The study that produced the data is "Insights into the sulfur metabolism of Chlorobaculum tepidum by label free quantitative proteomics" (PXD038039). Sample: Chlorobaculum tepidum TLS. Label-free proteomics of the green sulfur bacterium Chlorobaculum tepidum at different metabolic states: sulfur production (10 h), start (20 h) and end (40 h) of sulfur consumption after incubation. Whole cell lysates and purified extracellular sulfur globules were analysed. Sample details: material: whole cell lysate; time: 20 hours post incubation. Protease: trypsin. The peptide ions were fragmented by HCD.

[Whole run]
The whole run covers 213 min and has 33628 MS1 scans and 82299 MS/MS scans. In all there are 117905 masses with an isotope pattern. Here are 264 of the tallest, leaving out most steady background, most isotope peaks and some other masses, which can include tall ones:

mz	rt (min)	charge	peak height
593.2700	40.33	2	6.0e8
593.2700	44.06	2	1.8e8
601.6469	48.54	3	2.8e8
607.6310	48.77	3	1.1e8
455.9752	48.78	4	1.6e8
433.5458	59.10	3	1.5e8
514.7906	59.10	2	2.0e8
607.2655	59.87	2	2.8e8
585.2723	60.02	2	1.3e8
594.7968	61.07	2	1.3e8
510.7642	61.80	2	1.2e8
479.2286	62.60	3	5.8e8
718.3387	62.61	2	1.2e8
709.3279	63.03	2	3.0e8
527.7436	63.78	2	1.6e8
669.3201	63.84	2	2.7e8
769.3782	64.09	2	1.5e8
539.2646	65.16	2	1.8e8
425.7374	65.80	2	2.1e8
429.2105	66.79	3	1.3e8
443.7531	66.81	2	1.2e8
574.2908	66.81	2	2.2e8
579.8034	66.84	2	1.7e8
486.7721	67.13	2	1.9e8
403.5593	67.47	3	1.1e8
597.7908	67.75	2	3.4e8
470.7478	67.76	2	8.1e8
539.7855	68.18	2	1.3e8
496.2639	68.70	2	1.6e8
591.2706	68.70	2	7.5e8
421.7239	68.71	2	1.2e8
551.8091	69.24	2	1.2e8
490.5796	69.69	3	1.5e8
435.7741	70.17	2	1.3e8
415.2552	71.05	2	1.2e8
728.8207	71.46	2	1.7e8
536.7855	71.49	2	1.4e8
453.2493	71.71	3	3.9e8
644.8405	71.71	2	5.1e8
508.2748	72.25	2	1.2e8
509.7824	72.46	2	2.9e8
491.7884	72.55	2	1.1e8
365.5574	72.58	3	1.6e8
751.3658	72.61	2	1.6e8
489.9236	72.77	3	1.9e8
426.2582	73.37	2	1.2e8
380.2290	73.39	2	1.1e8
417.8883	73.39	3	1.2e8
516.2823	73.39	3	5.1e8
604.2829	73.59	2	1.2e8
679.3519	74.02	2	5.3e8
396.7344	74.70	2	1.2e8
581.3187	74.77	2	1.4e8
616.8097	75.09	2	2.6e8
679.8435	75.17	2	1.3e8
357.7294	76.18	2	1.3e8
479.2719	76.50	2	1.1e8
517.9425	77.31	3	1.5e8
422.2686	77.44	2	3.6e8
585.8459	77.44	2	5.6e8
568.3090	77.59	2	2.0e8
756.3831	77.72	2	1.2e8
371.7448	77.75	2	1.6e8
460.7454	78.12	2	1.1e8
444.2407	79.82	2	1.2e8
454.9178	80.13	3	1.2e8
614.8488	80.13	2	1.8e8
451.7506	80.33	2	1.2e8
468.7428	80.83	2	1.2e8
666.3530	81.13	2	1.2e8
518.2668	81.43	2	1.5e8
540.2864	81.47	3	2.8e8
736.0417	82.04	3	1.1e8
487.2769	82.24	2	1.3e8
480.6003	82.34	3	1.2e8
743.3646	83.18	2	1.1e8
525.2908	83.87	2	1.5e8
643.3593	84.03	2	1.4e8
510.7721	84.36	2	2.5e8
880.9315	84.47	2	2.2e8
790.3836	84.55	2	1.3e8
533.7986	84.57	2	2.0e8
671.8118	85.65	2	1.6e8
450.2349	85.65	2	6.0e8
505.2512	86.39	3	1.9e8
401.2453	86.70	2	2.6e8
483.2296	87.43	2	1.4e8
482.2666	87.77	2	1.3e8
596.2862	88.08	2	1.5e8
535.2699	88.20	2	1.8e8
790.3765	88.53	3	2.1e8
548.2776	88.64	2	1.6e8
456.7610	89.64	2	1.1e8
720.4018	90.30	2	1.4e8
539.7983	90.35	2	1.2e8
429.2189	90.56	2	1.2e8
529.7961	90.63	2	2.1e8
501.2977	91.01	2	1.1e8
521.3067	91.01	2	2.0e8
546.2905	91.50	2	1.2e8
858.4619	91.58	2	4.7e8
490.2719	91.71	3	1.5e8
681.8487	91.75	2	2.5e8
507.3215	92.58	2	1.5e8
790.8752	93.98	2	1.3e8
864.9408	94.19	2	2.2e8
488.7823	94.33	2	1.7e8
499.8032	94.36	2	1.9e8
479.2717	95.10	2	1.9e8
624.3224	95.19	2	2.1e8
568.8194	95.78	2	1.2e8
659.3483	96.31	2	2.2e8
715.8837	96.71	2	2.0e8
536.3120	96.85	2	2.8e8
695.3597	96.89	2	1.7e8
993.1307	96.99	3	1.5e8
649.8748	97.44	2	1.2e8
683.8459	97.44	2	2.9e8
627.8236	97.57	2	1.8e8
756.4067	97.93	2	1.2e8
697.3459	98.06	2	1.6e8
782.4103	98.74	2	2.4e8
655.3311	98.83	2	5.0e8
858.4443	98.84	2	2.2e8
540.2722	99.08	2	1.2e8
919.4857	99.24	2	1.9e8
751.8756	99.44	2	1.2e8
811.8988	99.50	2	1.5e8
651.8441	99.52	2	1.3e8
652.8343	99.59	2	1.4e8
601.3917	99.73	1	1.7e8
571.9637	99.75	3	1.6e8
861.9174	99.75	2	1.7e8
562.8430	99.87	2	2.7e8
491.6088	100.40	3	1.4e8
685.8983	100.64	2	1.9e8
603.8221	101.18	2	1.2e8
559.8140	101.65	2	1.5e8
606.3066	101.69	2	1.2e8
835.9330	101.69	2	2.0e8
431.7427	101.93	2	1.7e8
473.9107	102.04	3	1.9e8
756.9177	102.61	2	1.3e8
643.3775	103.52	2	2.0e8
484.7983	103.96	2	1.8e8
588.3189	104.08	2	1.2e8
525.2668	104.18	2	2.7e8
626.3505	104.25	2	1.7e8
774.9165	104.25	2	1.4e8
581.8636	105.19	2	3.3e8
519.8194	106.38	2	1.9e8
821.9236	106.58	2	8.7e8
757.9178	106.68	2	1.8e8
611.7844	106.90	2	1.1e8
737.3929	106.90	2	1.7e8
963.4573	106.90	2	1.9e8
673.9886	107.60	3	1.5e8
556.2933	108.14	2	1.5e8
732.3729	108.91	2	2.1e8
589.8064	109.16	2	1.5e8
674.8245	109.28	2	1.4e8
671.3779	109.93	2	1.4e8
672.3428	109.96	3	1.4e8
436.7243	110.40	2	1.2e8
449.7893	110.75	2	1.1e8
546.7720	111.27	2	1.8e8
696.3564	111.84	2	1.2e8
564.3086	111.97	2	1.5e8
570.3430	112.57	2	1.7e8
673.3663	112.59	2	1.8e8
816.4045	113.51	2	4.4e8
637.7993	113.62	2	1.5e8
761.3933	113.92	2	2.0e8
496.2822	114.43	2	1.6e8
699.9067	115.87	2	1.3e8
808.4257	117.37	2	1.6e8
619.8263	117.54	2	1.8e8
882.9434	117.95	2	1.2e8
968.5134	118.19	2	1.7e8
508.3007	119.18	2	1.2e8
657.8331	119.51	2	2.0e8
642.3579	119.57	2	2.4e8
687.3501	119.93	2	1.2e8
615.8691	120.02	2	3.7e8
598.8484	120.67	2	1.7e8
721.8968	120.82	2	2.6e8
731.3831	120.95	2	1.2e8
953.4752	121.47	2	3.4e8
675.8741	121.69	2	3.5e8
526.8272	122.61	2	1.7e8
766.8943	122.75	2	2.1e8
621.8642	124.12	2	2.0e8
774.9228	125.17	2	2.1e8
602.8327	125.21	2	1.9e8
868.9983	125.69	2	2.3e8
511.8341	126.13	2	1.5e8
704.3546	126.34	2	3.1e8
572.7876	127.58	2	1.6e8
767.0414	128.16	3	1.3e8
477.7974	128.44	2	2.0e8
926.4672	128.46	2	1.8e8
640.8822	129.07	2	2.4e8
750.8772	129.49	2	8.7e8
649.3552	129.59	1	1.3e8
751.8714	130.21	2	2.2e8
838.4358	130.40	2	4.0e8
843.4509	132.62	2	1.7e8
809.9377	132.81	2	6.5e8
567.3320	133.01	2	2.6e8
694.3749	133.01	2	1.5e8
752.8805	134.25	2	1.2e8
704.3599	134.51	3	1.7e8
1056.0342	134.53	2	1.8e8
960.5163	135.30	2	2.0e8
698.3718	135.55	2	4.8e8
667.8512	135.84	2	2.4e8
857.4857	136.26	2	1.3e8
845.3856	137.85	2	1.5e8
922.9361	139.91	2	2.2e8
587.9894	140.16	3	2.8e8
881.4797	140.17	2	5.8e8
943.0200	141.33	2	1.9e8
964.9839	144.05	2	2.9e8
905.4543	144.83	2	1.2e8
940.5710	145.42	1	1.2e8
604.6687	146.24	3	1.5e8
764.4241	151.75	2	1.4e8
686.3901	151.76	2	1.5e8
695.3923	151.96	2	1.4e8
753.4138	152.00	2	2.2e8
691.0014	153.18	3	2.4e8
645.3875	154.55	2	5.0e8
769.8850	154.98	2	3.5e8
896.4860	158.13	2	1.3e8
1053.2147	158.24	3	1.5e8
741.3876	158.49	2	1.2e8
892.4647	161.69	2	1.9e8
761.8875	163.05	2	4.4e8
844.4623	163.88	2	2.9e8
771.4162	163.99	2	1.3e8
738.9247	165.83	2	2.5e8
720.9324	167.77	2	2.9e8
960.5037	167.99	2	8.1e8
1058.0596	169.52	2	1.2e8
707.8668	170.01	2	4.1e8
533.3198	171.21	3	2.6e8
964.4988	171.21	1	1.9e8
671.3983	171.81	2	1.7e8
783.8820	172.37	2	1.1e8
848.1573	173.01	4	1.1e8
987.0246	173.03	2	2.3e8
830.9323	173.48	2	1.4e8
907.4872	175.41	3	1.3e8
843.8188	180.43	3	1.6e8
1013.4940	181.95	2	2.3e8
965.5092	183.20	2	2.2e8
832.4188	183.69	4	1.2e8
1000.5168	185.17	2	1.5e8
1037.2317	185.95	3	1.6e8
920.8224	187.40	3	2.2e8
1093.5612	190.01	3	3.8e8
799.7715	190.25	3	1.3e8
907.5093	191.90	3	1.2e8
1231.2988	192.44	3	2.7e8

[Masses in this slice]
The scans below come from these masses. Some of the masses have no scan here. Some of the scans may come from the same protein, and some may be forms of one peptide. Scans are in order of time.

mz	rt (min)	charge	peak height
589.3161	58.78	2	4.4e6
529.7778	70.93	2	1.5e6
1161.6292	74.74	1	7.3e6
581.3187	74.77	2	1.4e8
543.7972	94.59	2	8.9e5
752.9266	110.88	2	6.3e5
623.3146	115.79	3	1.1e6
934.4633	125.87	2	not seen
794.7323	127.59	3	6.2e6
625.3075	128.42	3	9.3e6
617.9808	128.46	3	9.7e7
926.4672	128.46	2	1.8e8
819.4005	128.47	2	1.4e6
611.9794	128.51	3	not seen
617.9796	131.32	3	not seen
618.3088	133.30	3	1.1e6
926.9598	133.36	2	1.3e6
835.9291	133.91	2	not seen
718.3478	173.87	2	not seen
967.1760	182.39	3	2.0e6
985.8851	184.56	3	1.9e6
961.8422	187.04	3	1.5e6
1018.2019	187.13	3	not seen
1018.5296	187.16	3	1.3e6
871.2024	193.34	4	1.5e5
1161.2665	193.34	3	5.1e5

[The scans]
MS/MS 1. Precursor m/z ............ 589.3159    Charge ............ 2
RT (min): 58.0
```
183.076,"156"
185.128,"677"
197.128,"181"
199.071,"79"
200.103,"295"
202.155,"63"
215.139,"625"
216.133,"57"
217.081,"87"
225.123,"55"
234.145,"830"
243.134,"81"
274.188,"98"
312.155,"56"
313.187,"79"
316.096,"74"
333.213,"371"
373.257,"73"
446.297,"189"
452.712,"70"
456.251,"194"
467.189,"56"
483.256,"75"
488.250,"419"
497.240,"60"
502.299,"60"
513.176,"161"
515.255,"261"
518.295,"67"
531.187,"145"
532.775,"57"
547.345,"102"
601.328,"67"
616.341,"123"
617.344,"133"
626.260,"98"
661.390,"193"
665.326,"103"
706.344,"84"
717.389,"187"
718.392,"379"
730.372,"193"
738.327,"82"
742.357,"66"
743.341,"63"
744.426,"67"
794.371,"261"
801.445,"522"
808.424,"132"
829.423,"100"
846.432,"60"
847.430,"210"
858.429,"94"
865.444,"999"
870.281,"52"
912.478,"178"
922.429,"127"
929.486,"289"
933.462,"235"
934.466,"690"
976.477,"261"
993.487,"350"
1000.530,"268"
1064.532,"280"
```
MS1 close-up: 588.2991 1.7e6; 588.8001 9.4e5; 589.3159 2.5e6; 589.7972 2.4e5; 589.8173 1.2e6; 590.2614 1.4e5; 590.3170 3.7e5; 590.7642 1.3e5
Labelled peaks: 185.128 (b2), 197.128 (internal TL-H2O), 200.103 (internal AQ), 215.139 (internal TL), 216.133 (y2-H2O), 234.145 (y2), 313.187 (b3), 333.213 (y3), 446.297 (y4), 488.250 (y9-H2O 2+), 532.775 (y10 2+), 547.345 (y5), 661.390 (y6), 744.426 (y7-CH4SO), 801.445 (y8-CH4SO), 808.424 (y7), 847.430 (y8-H2O), 865.444 (y8), 976.477 (y9-NH3), 1064.532 (y10)
Call: IAQGM[+15.9949]NTLVSK [high]
Protein: Cytochrome c-555 (CT0075, Q8KG93)
Probable second peptide in the scan: ELSETNEVVR (2+), giving 243.134 (b2), 274.188 (y2), 373.257 (y3), 502.299 (y4), 616.341 (y5), 717.389 (y6), 846.432 (y7), 933.462 (y8)

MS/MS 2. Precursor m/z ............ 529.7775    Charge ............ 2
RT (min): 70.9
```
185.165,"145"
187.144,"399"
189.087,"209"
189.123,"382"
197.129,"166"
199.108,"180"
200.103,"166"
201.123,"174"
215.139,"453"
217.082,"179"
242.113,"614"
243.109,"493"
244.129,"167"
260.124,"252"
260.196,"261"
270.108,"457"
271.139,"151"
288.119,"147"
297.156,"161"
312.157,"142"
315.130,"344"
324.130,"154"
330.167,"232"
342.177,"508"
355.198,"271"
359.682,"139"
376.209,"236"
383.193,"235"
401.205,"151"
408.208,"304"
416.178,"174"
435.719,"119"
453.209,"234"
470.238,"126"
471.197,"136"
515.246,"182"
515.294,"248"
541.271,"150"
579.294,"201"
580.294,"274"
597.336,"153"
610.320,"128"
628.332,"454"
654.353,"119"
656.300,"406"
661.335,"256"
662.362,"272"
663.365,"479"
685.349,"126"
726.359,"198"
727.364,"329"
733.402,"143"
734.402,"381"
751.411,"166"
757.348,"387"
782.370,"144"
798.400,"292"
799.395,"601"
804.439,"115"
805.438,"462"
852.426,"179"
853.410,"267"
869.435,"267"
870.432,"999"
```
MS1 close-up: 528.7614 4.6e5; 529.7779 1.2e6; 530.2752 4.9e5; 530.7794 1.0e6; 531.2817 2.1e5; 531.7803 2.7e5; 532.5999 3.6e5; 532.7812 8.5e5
Labelled peaks: 187.144 (a2), 189.123 (y2), 197.129 (b2-H2O), 215.139 (b2), 243.109 (internal GNA), 270.108 (internal TDA-H2O), 271.139 (internal VGN), 288.119 (internal TDA), 312.157 (b3-H2O), 315.130 (internal DAQ), 330.167 (b3), 342.177 (internal VGNA), 383.193 (b4-H2O), 401.205 (b4), 416.178 (internal TDAQ), 610.320 (b6-H2O), 628.332 (b6), 685.349 (b7), 782.370 (b8-NH3), 799.395 (b8), 852.426 (b9-H2O), 853.410 (b9-NH3), 870.432 (b9)
Call: LTDAQVGNAVA [high]
Protein: Cytochrome c-555 (CT0075, Q8KG93)

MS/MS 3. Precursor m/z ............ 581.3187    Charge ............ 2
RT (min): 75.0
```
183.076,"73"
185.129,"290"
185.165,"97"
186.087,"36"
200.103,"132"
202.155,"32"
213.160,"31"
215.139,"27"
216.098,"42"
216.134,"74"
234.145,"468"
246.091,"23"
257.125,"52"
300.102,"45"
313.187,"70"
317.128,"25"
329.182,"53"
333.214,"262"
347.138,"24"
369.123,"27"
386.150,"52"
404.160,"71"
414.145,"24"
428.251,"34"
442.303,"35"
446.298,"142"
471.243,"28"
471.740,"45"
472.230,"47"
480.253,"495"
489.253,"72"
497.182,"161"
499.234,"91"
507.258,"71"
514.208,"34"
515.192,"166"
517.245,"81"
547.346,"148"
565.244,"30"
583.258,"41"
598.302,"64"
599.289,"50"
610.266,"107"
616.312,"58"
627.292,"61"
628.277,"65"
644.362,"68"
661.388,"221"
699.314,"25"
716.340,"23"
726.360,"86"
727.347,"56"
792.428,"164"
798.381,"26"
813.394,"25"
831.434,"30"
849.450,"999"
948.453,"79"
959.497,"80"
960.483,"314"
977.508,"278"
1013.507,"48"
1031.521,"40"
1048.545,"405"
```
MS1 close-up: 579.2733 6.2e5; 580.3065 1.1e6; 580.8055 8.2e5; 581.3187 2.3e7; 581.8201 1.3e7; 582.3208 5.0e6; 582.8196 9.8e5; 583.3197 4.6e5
Compared with scan 1, the neutral mass is about 15.99 Da lighter. Shared peaks include that scan's b2, b3, y2, y3, y4, y5 and y6. Moved by the same mass: scan 1's y7 to 792.428, y8 to 849.450, y10 to 1048.545.
Labelled peaks: 185.129 (b2), 185.165 (internal LV-CO), 186.087 (internal QG), 200.103 (internal AQ), 213.160 (internal LV), 215.139 (internal TL), 216.098 (internal NT), 216.134 (y2-H2O), 234.145 (y2), 246.091 (internal MN), 257.125 (internal AQG), 313.187 (b3), 317.128 (internal QGM), 329.182 (internal NTL), 333.214 (y3), 347.138 (internal MNT), 404.160 (internal GMNT), 428.251 (internal NTLV), 446.298 (y4), 480.253 (y9-H2O 2+), 489.253 (y9 2+), 547.346 (y5), 644.362 (y6-NH3), 661.388 (y6), 699.314 (b7-NH3), 716.340 (b7), 792.428 (y7), 831.434 (y8-H2O), 849.450 (y8), 959.497 (y9-H2O), 960.483 (y9-NH3), 977.508 (y9), 1031.521 (y10-NH3), 1048.545 (y10)
Call: IAQGMNTLVSK [high]
Protein: Cytochrome c-555 (CT0075, Q8KG93)

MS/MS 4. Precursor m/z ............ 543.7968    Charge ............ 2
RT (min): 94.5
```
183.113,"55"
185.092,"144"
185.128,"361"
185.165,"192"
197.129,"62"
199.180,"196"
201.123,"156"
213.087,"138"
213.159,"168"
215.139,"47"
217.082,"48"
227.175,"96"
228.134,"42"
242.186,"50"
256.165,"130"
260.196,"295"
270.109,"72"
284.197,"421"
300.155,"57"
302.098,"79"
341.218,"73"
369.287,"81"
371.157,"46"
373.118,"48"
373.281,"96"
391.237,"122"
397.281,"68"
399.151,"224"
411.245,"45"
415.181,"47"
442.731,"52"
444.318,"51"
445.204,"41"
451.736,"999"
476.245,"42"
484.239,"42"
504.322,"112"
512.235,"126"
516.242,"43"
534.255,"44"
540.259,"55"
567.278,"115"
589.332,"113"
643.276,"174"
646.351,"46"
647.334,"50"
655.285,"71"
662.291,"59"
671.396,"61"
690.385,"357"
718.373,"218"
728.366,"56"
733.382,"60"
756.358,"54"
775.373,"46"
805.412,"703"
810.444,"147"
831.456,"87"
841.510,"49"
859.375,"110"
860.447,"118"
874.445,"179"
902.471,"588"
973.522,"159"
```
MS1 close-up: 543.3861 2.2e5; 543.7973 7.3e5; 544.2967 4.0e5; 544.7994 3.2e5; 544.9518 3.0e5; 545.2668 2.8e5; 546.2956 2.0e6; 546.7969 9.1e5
Labelled peaks: 185.092 (internal PD-CO), 185.128 (b2), 213.087 (internal PD), 242.186 (y2-H2O), 260.196 (y2), 270.109 (internal PDG), 300.155 (internal GEI), 302.098 (internal DGE), 391.237 (y3), 399.151 (internal PDGE), 415.181 (internal DGEI), 442.731 (y8-H2O 2+), 451.736 (y8 2+), 504.322 (y4), 512.235 (internal PDGEI), 643.276 (internal PDGEIM), 690.385 (y6), 805.412 (y7), 902.471 (y8)
Call: IAPDGEIMLK [high]
Protein: Long-chain-fatty-acid--CoA ligase, putative (CT1156, Q8KD98)
Probable second peptide in the scan: IAALEIEATR (2+), giving 256.165 (b3), 476.245 (y4), 589.332 (y5), 718.373 (y6), 831.456 (y7)

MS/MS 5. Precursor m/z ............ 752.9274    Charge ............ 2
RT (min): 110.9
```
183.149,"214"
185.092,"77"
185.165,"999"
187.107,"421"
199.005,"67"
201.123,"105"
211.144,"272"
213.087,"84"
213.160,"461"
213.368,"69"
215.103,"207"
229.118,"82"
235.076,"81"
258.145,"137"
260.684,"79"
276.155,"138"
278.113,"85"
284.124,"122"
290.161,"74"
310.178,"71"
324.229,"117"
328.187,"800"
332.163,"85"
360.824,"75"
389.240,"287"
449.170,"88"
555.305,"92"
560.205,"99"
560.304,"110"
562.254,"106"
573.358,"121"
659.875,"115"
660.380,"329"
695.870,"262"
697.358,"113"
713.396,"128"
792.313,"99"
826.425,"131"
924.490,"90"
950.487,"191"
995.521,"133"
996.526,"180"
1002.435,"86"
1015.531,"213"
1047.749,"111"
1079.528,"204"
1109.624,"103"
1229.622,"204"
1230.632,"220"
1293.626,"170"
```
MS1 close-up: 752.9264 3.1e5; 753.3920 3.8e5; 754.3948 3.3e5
Labelled peaks: 187.107 (b2), 560.304 (y5), 659.875 (y12 2+), 697.358 (y6), 924.490 (y8), 995.521 (y9)
Call: VSPLLAVQHNLADK [fairly high]
Protein: Long-chain-fatty-acid--CoA ligase, putative (CT1156, Q8KD98)
Probable second peptide in the scan: IVDVETEM[+15.9949]AIIEK (2+), giving 213.160 (b2), 276.155 (y2), 328.187 (b3), 389.240 (y3), 573.358 (y5), 950.487 (y8), 1079.528 (y9), 1230.632 (b11), 1293.626 (y11)

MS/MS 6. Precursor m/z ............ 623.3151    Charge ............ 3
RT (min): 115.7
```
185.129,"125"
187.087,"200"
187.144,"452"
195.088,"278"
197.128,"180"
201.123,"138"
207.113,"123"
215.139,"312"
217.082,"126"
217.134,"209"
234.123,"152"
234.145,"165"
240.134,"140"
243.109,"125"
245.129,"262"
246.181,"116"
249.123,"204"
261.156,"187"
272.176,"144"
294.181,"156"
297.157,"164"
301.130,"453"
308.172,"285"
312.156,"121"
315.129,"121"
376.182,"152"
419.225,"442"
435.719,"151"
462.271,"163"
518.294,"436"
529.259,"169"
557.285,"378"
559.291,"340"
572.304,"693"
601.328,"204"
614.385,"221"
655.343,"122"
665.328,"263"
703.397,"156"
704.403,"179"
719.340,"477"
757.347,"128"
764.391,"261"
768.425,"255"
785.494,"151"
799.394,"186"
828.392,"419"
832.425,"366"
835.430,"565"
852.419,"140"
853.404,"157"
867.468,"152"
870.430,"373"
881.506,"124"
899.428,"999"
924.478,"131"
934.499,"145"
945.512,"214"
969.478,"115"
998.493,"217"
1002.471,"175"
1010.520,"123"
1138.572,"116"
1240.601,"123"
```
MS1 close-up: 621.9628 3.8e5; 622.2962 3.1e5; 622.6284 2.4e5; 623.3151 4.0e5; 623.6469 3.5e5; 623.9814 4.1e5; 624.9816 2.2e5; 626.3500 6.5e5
Compared with scan 2, this peptide measures about 809.38 Da heavier. Shared peaks include that scan's b2, b8 and b9. Shifted by that mass: scan 2's y2 to 998.493 (y9 here).
Labelled peaks: 187.144 (a2), 197.128 (b2-H2O), 215.139 (b2), 234.145 (y2), 243.109 (internal GNA), 312.156 (b3-H2O), 315.129 (internal DAQ), 419.225 (y4), 518.294 (y5), 529.259 (b5), 601.328 (y6-CH4SO), 665.328 (y6), 764.391 (y7-CH4SO), 799.394 (b8), 828.392 (y7), 835.430 (y8-CH4SO), 852.419 (b9-H2O), 853.404 (b9-NH3), 870.430 (b9), 899.428 (y8), 934.499 (y9-CH4SO), 998.493 (y9), 1240.601 (y12)
Call: LTDAQVGNAVAYM[+15.9949]VGQSK [high]
Protein: Cytochrome c-555 (CT0075, Q8KG93)

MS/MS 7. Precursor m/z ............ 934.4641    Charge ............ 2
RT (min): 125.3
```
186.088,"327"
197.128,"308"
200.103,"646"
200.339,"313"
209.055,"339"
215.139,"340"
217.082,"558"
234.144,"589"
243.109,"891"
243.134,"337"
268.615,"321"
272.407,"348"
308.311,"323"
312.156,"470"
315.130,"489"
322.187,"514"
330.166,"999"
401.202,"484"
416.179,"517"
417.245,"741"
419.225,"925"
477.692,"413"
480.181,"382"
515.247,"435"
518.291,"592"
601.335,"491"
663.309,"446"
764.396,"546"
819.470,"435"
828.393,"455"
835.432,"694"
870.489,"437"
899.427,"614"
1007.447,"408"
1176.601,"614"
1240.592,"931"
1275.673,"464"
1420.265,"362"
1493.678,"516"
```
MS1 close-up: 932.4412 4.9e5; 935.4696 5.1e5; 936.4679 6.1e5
Same neutral mass as scan 6, at another charge, but 10 min later. Shared peaks include that scan's b2, y2, y4, y5, y7, y8 and y12.
Labelled peaks: 197.128 (b2-H2O), 215.139 (b2), 234.144 (y2), 243.109 (internal GNA), 312.156 (b3-H2O), 315.130 (internal DAQ), 330.166 (b3), 401.202 (b4), 416.179 (internal TDAQ), 419.225 (y4), 518.291 (y5), 764.396 (y7-CH4SO), 828.393 (y7), 835.432 (y8-CH4SO), 899.427 (y8), 1176.601 (y12-CH4SO), 1240.592 (y12), 1275.673 (y13-CH4SO)
Call: LTDAQVGNAVAYM[+15.9949]VGQSK [high]
Protein: Cytochrome c-555 (CT0075, Q8KG93)

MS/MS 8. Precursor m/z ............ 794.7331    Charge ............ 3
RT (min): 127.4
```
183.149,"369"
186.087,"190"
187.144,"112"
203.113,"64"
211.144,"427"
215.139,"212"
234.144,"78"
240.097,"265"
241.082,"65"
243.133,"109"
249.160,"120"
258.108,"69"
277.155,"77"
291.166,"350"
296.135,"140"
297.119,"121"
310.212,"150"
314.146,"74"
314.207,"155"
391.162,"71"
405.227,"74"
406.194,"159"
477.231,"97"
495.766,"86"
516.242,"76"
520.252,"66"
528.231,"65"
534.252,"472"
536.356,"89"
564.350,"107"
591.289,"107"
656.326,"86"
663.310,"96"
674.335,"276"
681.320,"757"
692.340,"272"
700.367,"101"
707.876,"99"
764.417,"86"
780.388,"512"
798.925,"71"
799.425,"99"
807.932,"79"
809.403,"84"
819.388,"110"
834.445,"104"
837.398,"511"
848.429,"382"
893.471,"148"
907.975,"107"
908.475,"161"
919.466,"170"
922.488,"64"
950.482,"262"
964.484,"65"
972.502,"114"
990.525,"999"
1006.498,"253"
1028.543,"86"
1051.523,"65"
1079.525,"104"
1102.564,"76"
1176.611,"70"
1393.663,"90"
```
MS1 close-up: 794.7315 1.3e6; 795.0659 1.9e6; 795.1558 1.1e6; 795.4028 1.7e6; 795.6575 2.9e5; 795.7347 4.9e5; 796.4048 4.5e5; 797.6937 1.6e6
Labelled peaks: nothing assigned
Call: no confident match

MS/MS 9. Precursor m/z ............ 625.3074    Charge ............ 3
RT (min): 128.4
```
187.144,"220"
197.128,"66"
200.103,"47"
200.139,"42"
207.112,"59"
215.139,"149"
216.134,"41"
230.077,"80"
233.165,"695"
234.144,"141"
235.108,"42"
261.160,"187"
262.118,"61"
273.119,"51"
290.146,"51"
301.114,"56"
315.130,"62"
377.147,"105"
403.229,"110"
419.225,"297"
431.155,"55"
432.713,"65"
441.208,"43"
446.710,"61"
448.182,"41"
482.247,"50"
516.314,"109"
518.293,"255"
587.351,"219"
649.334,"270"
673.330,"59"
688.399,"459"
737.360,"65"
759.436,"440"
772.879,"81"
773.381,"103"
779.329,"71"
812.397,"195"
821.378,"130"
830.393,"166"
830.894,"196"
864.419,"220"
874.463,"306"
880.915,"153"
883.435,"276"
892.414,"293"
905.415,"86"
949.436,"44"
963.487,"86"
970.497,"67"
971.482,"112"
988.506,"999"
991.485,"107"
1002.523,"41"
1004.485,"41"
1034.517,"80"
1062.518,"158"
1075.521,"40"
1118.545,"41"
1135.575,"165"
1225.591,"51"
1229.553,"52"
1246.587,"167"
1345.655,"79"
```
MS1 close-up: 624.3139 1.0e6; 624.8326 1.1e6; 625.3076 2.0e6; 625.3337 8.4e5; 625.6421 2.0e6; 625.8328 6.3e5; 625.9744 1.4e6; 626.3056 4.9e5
Labelled peaks: nothing assigned
Call: no peptide assigned

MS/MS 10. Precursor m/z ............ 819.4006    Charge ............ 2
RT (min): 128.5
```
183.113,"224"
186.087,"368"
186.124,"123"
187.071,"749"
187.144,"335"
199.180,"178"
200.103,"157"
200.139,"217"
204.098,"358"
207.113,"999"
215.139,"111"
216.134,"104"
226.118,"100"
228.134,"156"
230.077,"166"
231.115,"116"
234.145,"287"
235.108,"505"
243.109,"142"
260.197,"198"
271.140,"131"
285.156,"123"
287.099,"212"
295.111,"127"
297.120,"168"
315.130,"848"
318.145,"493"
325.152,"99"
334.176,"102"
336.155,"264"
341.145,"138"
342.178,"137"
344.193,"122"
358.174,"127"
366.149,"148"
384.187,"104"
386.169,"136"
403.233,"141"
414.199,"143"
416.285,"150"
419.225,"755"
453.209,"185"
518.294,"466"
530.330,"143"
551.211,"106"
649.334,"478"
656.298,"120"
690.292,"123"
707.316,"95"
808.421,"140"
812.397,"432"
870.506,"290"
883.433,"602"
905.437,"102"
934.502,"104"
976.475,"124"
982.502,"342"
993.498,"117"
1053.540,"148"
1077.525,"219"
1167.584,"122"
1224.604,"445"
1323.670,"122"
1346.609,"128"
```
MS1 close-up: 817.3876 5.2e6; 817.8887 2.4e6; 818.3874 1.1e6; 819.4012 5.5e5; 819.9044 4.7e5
Compared with scan 7, this peptide measures about 230.13 Da lighter. The peaks in common include that scan's y2, y4 and y5.
Labelled peaks: 186.087 (internal NA), 187.071 (b2), 200.103 (internal AQ), 200.139 (internal QV-CO), 207.113 (internal AY-CO), 216.134 (y2-H2O), 228.134 (internal QV), 231.115 (internal MV), 234.145 (y2), 235.108 (internal AY), 243.109 (internal GNA), 271.140 (internal VGN), 285.156 (internal QVG), 295.111 (internal YM), 297.120 (b3-H2O), 315.130 (b3), 334.176 (internal VAY), 342.178 (internal VGNA), 344.193 (y3-H2O), 366.149 (internal AYM), 414.199 (b4), 419.225 (y4), 453.209 (b5-H2O), 518.294 (y5), 649.334 (y6), 656.298 (b7), 812.397 (y7), 883.433 (y8), 982.502 (y9), 1053.540 (y10), 1167.584 (y11), 1224.604 (y12), 1323.670 (y13)
Call: DAQVGNAVAYMVGQSK [high]
Protein: Cytochrome c-555 (CT0075, Q8KG93)

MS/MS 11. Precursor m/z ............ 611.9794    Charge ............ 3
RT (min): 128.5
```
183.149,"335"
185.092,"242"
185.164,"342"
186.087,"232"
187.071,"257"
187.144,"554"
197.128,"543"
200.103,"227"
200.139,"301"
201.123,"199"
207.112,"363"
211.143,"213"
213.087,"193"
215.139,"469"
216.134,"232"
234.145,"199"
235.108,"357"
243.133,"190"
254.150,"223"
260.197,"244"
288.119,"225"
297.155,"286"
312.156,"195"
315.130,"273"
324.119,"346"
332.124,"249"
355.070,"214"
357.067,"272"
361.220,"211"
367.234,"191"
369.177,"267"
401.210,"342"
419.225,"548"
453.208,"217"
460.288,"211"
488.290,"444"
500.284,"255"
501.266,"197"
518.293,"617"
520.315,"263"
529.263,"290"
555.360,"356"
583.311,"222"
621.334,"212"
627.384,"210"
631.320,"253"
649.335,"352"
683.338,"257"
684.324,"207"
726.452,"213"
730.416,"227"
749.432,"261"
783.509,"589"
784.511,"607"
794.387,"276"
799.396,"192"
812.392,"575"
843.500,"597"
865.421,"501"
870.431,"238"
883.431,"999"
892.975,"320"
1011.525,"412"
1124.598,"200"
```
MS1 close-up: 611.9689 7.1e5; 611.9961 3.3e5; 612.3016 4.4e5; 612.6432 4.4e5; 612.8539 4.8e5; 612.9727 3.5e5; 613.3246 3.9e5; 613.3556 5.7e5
Labelled peaks: nothing assigned
Call: unidentified

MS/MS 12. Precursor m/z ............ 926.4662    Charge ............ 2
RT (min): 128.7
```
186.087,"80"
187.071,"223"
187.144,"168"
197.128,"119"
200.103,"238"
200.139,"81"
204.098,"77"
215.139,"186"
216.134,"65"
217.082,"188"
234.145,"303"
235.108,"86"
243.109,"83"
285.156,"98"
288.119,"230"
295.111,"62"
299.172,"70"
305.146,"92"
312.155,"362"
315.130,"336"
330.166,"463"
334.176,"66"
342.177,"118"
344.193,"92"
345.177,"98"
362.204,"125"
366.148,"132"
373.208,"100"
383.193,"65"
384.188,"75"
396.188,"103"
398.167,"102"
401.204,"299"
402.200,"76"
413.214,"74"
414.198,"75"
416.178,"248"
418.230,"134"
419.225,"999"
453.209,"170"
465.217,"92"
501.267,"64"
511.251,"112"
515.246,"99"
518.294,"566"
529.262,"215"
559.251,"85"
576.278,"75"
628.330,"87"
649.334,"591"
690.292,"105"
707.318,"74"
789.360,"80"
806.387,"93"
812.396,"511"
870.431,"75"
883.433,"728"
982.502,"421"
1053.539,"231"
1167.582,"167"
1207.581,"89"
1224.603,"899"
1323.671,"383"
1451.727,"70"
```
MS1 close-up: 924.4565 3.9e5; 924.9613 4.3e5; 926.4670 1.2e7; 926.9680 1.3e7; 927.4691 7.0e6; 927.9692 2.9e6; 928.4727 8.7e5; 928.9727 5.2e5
Relative to scan 7, the neutral mass is about 16.00 Da lighter. Shared peaks include that scan's b2, b3, b4, y2, y4 and y5. Moved by the same mass: scan 7's y7 to 812.396, y8 to 883.433, y12 to 1224.603.
Labelled peaks: 186.087 (internal NA), 187.071 (internal DA), 187.144 (a2), 197.128 (b2-H2O), 200.103 (internal AQ), 215.139 (b2), 216.134 (y2-H2O), 217.082 (internal TD), 234.145 (y2), 235.108 (internal AY), 243.109 (internal GNA), 285.156 (internal QVG), 288.119 (internal TDA), 295.111 (internal YM), 299.172 (internal AQV), 312.155 (b3-H2O), 315.130 (internal DAQ), 330.166 (b3), 334.176 (internal VAY), 342.177 (internal VGNA), 344.193 (y3-H2O), 345.177 (y3-NH3), 362.204 (y3), 366.148 (internal AYM), 373.208 (a4), 383.193 (b4-H2O), 401.204 (b4), 402.200 (y4-NH3), 414.198 (internal DAQV), 416.178 (internal TDAQ), 419.225 (y4), 465.217 (internal VAYM), 501.267 (y5-NH3), 511.251 (b5-H2O), 518.294 (y5), 529.262 (b5), 628.330 (b6), 649.334 (y6), 812.396 (y7), 870.431 (b9), 883.433 (y8), 982.502 (y9), 1053.539 (y10), 1167.582 (y11), 1207.581 (y12-NH3), 1224.603 (y12), 1323.671 (y13), 1451.727 (y14)
Call: LTDAQVGNAVAYMVGQSK [high]
Protein: Cytochrome c-555 (CT0075, Q8KG93)

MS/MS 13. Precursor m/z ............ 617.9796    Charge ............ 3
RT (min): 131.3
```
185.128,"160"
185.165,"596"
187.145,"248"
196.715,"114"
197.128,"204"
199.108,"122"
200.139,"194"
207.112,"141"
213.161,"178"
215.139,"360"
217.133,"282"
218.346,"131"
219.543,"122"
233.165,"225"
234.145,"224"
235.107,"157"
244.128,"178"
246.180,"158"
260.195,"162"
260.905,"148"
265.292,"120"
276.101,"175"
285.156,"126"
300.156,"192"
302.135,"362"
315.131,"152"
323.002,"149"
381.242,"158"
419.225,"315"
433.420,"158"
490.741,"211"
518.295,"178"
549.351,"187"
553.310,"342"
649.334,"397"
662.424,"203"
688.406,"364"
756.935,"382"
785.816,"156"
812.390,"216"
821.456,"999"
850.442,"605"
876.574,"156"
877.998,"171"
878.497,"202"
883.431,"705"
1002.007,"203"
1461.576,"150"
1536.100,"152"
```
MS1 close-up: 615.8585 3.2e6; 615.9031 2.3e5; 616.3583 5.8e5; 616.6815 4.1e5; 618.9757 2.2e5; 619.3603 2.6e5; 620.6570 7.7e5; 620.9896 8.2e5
The same neutral mass as scan 12, in a different charge state, but 3 min later. The peaks in common include that scan's b2, y2, y4, y5, y6, y7 and y8.
Labelled peaks: 187.145 (a2), 197.128 (b2-H2O), 215.139 (b2), 234.145 (y2), 285.156 (internal QVG), 315.131 (internal DAQ), 419.225 (y4), 518.295 (y5), 649.334 (y6), 812.390 (y7), 883.431 (y8)
Call: LTDAQVGNAVAYMVGQSK [fairly high]
Protein: Cytochrome c-555 (CT0075, Q8KG93)

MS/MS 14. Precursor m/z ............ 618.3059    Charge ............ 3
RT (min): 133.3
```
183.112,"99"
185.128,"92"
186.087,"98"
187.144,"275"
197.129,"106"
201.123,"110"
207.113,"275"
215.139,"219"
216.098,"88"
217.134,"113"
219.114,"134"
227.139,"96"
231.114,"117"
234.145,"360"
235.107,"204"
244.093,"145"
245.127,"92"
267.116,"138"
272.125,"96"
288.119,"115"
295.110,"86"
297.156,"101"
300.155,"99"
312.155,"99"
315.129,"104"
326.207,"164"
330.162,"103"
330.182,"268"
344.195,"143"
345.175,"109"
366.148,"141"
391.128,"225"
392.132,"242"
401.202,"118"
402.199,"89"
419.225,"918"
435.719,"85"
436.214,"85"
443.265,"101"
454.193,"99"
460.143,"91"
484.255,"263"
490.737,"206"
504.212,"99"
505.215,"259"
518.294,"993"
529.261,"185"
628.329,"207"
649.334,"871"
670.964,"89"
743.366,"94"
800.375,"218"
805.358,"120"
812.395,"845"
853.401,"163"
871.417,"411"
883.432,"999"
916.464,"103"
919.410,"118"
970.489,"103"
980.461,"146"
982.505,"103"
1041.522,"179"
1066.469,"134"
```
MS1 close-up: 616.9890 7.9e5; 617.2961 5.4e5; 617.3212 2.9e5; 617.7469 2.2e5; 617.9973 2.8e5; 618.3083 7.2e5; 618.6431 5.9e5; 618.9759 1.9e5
Relative to scan 12, this peptide measures about 0.98 Da heavier. Recurring here: that scan's b6, y2, y4, y5, y6, y7, y8 and y9. Moved by the same mass: scan 12's b9 to 871.417.
Labelled peaks: 186.087 (internal GQ), 187.144 (a2), 197.129 (b2-H2O), 207.113 (internal AY-CO), 215.139 (b2), 216.098 (internal QS), 231.114 (internal MV), 234.145 (y2), 235.107 (internal AY), 244.093 (internal GN[+0.9840]A), 267.116 (internal YM-CO), 272.125 (internal VGN[+0.9840]), 288.119 (internal TDA), 295.110 (internal YM), 312.155 (b3-H2O), 315.129 (internal DAQ), 330.162 (b3), 344.195 (y3-H2O), 345.175 (y3-NH3), 366.148 (internal AYM), 401.202 (b4), 402.199 (y4-NH3), 419.225 (y4), 518.294 (y5), 529.261 (b5), 628.329 (b6), 649.334 (y6), 800.375 (b8), 812.395 (y7), 853.401 (b9-H2O), 871.417 (b9), 883.432 (y8), 970.489 (b10), 982.505 (y9), 1041.522 (b11)
Call: LTDAQVGN[+0.9840]AVAYMVGQSK [high]
Protein: Cytochrome c-555 (CT0075, Q8KG93)

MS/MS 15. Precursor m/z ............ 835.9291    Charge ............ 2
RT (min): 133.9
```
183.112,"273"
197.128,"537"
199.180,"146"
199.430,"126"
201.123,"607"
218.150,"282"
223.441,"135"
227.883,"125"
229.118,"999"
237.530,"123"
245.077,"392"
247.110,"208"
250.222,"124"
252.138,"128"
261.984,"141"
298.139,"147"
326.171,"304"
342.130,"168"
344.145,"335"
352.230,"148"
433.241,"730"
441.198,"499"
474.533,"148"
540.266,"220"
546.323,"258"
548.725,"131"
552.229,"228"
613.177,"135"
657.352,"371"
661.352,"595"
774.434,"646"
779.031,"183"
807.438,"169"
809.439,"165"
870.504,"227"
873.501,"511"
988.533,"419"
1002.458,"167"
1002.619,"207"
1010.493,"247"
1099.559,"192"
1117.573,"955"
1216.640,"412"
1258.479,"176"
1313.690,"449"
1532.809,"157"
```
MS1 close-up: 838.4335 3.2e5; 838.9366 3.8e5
Labelled peaks: 197.128 (internal PV), 201.123 (a2), 218.150 (y2), 229.118 (b2), 245.077 (internal DE), 326.171 (internal EPV), 342.130 (internal DEP), 344.145 (internal VED), 433.241 (y4), 441.198 (internal DEPV), 540.266 (internal PVEDV), 546.323 (y5), 657.352 (y12 2+), 661.352 (y6), 774.434 (y7), 873.501 (y8), 988.533 (y9), 1010.493 (b9), 1099.559 (y10-H2O), 1117.573 (y10), 1216.640 (y11), 1313.690 (y12)
Call: LDEPVEDVIDLSQAK [high]
Protein: Long-chain-fatty-acid--CoA ligase, putative (CT1156, Q8KD98)

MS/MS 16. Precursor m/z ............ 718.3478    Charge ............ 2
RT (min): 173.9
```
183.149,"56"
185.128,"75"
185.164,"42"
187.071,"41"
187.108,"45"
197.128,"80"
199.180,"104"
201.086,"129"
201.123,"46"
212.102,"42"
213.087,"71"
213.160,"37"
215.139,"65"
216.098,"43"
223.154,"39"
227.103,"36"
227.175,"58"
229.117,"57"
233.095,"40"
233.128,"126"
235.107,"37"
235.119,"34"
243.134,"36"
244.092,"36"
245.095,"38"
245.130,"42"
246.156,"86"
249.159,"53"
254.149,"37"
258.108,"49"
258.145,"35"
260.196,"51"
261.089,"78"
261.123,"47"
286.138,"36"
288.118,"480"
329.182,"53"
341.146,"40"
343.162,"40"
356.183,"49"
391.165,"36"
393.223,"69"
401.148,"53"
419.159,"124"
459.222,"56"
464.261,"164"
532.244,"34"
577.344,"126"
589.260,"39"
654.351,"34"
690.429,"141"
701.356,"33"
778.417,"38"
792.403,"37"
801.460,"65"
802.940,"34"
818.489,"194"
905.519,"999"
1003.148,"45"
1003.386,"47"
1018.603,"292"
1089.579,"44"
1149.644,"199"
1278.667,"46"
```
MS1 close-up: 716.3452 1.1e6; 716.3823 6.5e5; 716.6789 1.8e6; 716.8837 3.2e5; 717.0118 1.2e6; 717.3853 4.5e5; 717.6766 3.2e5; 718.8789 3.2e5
Labelled peaks: nothing assigned
Call: unassigned

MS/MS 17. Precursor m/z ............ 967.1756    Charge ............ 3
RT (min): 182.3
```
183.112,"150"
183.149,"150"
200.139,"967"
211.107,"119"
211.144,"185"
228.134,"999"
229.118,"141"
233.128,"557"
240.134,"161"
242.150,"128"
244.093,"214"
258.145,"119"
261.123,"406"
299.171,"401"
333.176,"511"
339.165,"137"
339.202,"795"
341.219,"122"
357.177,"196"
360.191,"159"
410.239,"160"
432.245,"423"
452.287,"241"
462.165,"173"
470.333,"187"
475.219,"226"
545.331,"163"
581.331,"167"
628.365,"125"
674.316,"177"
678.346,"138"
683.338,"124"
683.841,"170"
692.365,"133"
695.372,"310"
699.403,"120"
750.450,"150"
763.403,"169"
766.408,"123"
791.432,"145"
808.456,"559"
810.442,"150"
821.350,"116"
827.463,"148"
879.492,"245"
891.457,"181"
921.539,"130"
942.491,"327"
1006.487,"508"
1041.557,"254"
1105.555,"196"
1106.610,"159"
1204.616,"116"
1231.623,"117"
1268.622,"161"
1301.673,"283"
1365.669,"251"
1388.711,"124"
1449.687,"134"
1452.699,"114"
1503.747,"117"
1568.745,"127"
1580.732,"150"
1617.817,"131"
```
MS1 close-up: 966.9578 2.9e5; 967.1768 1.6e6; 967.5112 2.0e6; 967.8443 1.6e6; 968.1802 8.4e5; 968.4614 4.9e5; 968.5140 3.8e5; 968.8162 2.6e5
Labelled peaks: 183.149 (internal PL-CO), 200.139 (a2), 211.107 (b2-NH3), 211.144 (internal PL), 228.134 (b2), 229.118 (internal LD), 233.128 (internal PY-CO), 242.150 (internal LQ), 244.093 (internal EN), 258.145 (y2-H2O), 261.123 (internal PY), 299.171 (b3), 333.176 (y3), 339.165 (internal IEN-H2O), 339.202 (internal PLQ), 341.219 (internal NLI), 357.177 (internal IEN), 360.191 (internal PYV), 410.239 (internal APLQ), 432.245 (y4), 452.287 (internal PLQI), 462.165 (internal DQAM[+15.9949]), 475.219 (internal PYVD), 545.331 (y5), 581.331 (internal PLQIE), 628.365 (y6-CH4SO), 674.316 (internal PYVDQA), 683.338 (y12 2+), 683.841 (y12 2+ isotope), 692.365 (y6), 695.372 (internal PLQIEN), 699.403 (y7-CH4SO), 750.450 (b7), 763.403 (y7), 827.463 (y8-CH4SO), 879.492 (b8), 891.457 (y8), 942.491 (y9-CH4SO), 1006.487 (y9), 1041.557 (y10-CH4SO), 1105.555 (y10), 1106.610 (b10), 1204.616 (y11-CH4SO), 1268.622 (y11), 1301.673 (y12-CH4SO), 1365.669 (y12), 1388.711 (y13-CH4SO), 1452.699 (y13)
Call: NIAPLQIENLILDSPYVDQAM[+15.9949]IVGEK [high]
Protein: Long-chain-fatty-acid--CoA ligase, putative (CT1156, Q8KD98)

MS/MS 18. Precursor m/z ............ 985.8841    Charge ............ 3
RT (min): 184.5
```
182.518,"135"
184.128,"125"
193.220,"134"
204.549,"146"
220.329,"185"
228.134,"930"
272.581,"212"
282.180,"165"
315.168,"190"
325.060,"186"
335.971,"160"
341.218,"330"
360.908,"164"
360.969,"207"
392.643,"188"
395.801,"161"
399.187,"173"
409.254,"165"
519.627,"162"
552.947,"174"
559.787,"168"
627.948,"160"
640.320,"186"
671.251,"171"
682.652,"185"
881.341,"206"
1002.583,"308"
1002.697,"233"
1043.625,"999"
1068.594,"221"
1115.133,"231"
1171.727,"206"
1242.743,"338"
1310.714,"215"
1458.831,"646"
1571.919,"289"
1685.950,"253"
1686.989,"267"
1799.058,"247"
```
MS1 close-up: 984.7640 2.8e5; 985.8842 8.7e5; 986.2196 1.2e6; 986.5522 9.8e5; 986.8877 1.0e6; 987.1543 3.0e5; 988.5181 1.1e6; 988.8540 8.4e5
Labelled peaks: 228.134 (b2), 315.168 (internal SLN), 341.218 (b3), 1043.625 (y9), 1115.133 (y20 2+), 1171.727 (y10), 1242.743 (y11), 1458.831 (y13), 1571.919 (y14), 1685.950 (y15), 1799.058 (y16)
Call: INLAESVETISLNISEAKPTIIFTVPR [fairly high]
Protein: Long-chain-fatty-acid--CoA ligase, putative (CT1156, Q8KD98)

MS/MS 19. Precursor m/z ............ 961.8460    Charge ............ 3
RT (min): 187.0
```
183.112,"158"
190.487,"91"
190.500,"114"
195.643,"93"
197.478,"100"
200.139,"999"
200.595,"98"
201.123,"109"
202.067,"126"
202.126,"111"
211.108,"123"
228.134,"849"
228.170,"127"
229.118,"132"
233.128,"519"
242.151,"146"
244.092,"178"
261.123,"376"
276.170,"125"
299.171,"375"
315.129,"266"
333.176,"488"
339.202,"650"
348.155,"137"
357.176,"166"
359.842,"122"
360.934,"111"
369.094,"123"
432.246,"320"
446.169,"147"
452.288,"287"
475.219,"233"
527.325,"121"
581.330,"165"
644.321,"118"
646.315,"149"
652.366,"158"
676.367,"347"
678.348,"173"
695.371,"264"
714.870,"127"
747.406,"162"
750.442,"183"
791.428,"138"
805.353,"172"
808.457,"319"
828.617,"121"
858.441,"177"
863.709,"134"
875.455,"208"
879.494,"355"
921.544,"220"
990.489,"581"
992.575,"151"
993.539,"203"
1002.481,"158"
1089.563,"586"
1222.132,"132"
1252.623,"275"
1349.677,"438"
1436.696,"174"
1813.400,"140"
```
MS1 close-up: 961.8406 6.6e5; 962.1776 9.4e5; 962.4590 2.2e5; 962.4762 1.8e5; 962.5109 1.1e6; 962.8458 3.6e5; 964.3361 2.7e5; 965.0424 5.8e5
Against scan 17, this peptide measures about 15.99 Da lighter. Shared peaks include scan 17's b2, b3, b7, b8, y3 and y4. Moved by the same mass: that scan's y6 to 676.367, y7 to 747.406, y8 to 875.455, y9 to 990.489, y10 to 1089.563.
Labelled peaks: 200.139 (a2), 201.123 (internal LD-CO), 211.108 (b2-NH3), 228.134 (b2), 229.118 (internal LD), 233.128 (internal PY-CO), 242.151 (internal LQ), 244.092 (internal EN), 261.123 (internal PY), 299.171 (b3), 315.129 (internal DQA), 333.176 (y3), 339.202 (internal PLQ), 348.155 (internal SPY), 357.176 (internal IEN), 432.246 (y4), 446.169 (internal DQAM), 452.288 (internal PLQI), 475.219 (internal PYVD), 527.325 (y5-H2O), 581.330 (internal PLQIE), 676.367 (y6), 695.371 (internal PLQIEN), 747.406 (y7), 750.442 (b7), 858.441 (y8-NH3), 875.455 (y8), 879.494 (b8), 990.489 (y9), 993.539 (b9), 1089.563 (y10), 1252.623 (y11), 1349.677 (y12), 1436.696 (y13)
Call: NIAPLQIENLILDSPYVDQAMIVGEK [high]
Protein: Long-chain-fatty-acid--CoA ligase, putative (CT1156, Q8KD98)

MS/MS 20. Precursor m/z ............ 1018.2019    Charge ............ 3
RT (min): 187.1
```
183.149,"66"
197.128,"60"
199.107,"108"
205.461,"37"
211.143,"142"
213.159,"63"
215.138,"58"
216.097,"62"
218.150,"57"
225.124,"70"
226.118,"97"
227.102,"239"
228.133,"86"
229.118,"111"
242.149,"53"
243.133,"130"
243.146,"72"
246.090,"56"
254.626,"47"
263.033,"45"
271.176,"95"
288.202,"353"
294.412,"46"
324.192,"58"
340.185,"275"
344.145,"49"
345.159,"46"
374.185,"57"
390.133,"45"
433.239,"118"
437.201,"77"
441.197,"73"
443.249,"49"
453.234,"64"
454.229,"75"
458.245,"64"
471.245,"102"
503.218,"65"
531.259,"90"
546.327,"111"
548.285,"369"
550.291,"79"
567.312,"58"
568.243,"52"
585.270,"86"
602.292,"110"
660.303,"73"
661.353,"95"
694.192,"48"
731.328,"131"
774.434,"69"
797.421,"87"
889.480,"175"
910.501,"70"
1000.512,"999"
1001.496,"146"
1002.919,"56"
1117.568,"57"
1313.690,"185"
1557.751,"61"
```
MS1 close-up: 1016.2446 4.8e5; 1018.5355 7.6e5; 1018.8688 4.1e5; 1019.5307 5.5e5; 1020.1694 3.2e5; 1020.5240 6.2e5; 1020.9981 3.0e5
Relative to scan 15, the neutral mass is about 1381.74 Da heavier. The peaks in common include scan 15's y2, y4, y5, y6, y7, y10 and y12.
Labelled peaks: 183.149 (a2), 211.143 (b2), 218.150 (y2), 340.185 (b3), 344.145 (internal VED), 345.159 (internal NMV), 374.185 (internal MNK), 433.239 (y4), 441.197 (internal DEPV), 454.229 (internal PELN), 458.245 (internal LNMV), 546.327 (y5), 550.291 (b5-NH3), 567.312 (b5), 585.270 (internal PELNM), 661.353 (y6), 774.434 (y7), 797.421 (b7), 910.501 (b8), 1117.568 (y10), 1313.690 (y12), 1557.751 (y14)
Call: LPELNMVIVMNKLDEPVEDVIDLSQAK [high]
Protein: Long-chain-fatty-acid--CoA ligase, putative (CT1156, Q8KD98)

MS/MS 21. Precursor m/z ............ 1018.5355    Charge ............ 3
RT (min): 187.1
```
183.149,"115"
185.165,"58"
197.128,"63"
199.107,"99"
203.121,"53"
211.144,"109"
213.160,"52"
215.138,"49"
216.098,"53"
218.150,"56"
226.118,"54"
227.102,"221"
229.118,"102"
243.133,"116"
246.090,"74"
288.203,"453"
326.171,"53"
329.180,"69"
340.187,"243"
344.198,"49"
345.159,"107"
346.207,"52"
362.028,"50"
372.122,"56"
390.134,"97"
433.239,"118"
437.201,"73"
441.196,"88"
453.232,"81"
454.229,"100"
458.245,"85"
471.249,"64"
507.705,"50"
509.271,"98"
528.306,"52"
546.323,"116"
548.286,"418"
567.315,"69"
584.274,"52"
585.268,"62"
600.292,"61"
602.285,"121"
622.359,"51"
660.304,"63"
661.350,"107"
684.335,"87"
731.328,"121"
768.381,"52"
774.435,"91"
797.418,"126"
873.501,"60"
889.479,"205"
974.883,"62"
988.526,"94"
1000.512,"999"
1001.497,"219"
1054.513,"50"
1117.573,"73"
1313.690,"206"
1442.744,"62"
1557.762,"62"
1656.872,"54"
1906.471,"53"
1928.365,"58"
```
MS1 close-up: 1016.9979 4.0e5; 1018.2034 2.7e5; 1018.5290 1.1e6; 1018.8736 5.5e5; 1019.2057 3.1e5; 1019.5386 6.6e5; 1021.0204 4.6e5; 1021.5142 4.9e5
Labelled peaks: 183.149 (a2), 211.144 (b2), 218.150 (y2), 326.171 (internal EPV), 329.180 (y3-NH3), 340.187 (b3), 344.198 (internal MVI), 345.159 (internal NMV), 346.207 (y3), 433.239 (y4), 441.196 (internal DEPV), 454.229 (internal PELN), 458.245 (internal LNMV), 546.323 (y5), 567.315 (b5), 585.268 (internal PELNM), 661.350 (y6), 684.335 (internal PELNMV), 774.435 (y7), 797.418 (b7), 873.501 (y8), 988.526 (y9), 1117.573 (y10), 1313.690 (y12), 1442.744 (y13), 1557.762 (y14)
Call: LPELNMVIVMNKLDEPVEDVIDLSQAK selected as M+1 [fairly high]; else LPELNMVIVMN[+0.9840]KLDEPVEDVIDLSQAK [very low]
Protein: Long-chain-fatty-acid--CoA ligase, putative (CT1156, Q8KD98)

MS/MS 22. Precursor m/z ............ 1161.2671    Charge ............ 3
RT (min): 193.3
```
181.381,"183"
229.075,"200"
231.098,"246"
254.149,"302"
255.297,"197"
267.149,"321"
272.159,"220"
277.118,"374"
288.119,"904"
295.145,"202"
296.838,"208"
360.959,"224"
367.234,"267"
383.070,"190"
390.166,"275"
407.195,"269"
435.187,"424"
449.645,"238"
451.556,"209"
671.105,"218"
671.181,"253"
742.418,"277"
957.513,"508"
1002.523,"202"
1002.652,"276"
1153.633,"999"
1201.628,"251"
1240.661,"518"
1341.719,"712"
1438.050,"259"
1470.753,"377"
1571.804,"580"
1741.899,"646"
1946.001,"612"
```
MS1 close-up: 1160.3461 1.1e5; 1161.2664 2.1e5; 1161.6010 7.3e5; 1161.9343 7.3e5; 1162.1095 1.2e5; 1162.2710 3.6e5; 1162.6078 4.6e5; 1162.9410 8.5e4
Labelled peaks: 231.098 (internal TE), 254.149 (internal GIT-H2O), 267.149 (internal FF-CO), 272.159 (internal GIT), 277.118 (internal EF), 288.119 (b3), 295.145 (internal FF), 407.195 (a4), 435.187 (b4), 742.418 (y6), 957.513 (y8), 1153.633 (y10), 1201.628 (y22 2+), 1240.661 (y11), 1341.719 (y12), 1470.753 (y13), 1571.804 (y14), 1741.899 (y16), 1946.001 (y18)
Call: TGEFFQSIGITILEGFGLTETSPVTNVNRPEK [fairly high]
Protein: Long-chain-fatty-acid--CoA ligase, putative (CT1156, Q8KD98)

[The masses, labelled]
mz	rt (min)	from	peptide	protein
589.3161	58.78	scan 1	IAQGM[+15.9949]NTLVSK	CT0075
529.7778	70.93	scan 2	LTDAQVGNAVA	CT0075
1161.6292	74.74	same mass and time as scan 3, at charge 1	IAQGMNTLVSK	CT0075
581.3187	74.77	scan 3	IAQGMNTLVSK	CT0075
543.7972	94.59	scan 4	IAPDGEIMLK	Long-chain-fatty-acid--CoA ligase, putative (Q8KD98)
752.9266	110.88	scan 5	VSPLLAVQHNLADK	Long-chain-fatty-acid--CoA ligase, putative (Q8KD98)
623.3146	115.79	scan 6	LTDAQVGNAVAYM[+15.9949]VGQSK	CT0075
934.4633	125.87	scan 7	LTDAQVGNAVAYM[+15.9949]VGQSK	CT0075
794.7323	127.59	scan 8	unlabelled	-
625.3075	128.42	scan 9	unlabelled	-
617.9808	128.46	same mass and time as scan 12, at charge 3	LTDAQVGNAVAYMVGQSK	CT0075
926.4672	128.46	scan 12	LTDAQVGNAVAYMVGQSK	CT0075
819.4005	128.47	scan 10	DAQVGNAVAYMVGQSK	CT0075
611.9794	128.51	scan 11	unlabelled	-
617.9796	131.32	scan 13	LTDAQVGNAVAYMVGQSK	CT0075
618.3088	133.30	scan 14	LTDAQVGN[+0.9840]AVAYMVGQSK	CT0075
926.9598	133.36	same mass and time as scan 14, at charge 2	LTDAQVGN[+0.9840]AVAYMVGQSK	CT0075
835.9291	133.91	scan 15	LDEPVEDVIDLSQAK	Long-chain-fatty-acid--CoA ligase, putative (Q8KD98)
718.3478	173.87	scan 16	unlabelled	-
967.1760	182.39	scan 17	NIAPLQIENLILDSPYVDQAM[+15.9949]IVGEK	Long-chain-fatty-acid--CoA ligase, putative (Q8KD98)
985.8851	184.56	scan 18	INLAESVETISLNISEAKPTIIFTVPR	Long-chain-fatty-acid--CoA ligase, putative (Q8KD98)
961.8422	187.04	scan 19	NIAPLQIENLILDSPYVDQAMIVGEK	Long-chain-fatty-acid--CoA ligase, putative (Q8KD98)
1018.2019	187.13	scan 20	LPELNMVIVMNKLDEPVEDVIDLSQAK	Long-chain-fatty-acid--CoA ligase, putative (Q8KD98)
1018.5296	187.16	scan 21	LPELNMVIVMNKLDEPVEDVIDLSQAK selected as M+1	Long-chain-fatty-acid--CoA ligase, putative (Q8KD98)
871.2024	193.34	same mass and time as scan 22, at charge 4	TGEFFQSIGITILEGFGLTETSPVTNVNRPEK	Long-chain-fatty-acid--CoA ligase, putative (Q8KD98)
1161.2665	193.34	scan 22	TGEFFQSIGITILEGFGLTETSPVTNVNRPEK	Long-chain-fatty-acid--CoA ligase, putative (Q8KD98)

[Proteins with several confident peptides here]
- Scans 1, 2, 3, 6, 7, 10, 12, 13 and 14: 4 peptides of Cytochrome c-555 (CT0075, Q8KG93). These scans cover residues 60-70 and 91-108 of its 108 residues.
- Scans 4, 5, 15, 17, 18, 19, 20, 21 and 22: 7 peptides of Long-chain-fatty-acid--CoA ligase, putative (CT1156, Q8KD98). These scans cover residues 175-201, 293-319, 362-375, 403-434, 451-460 and 515-540 of its 649 residues.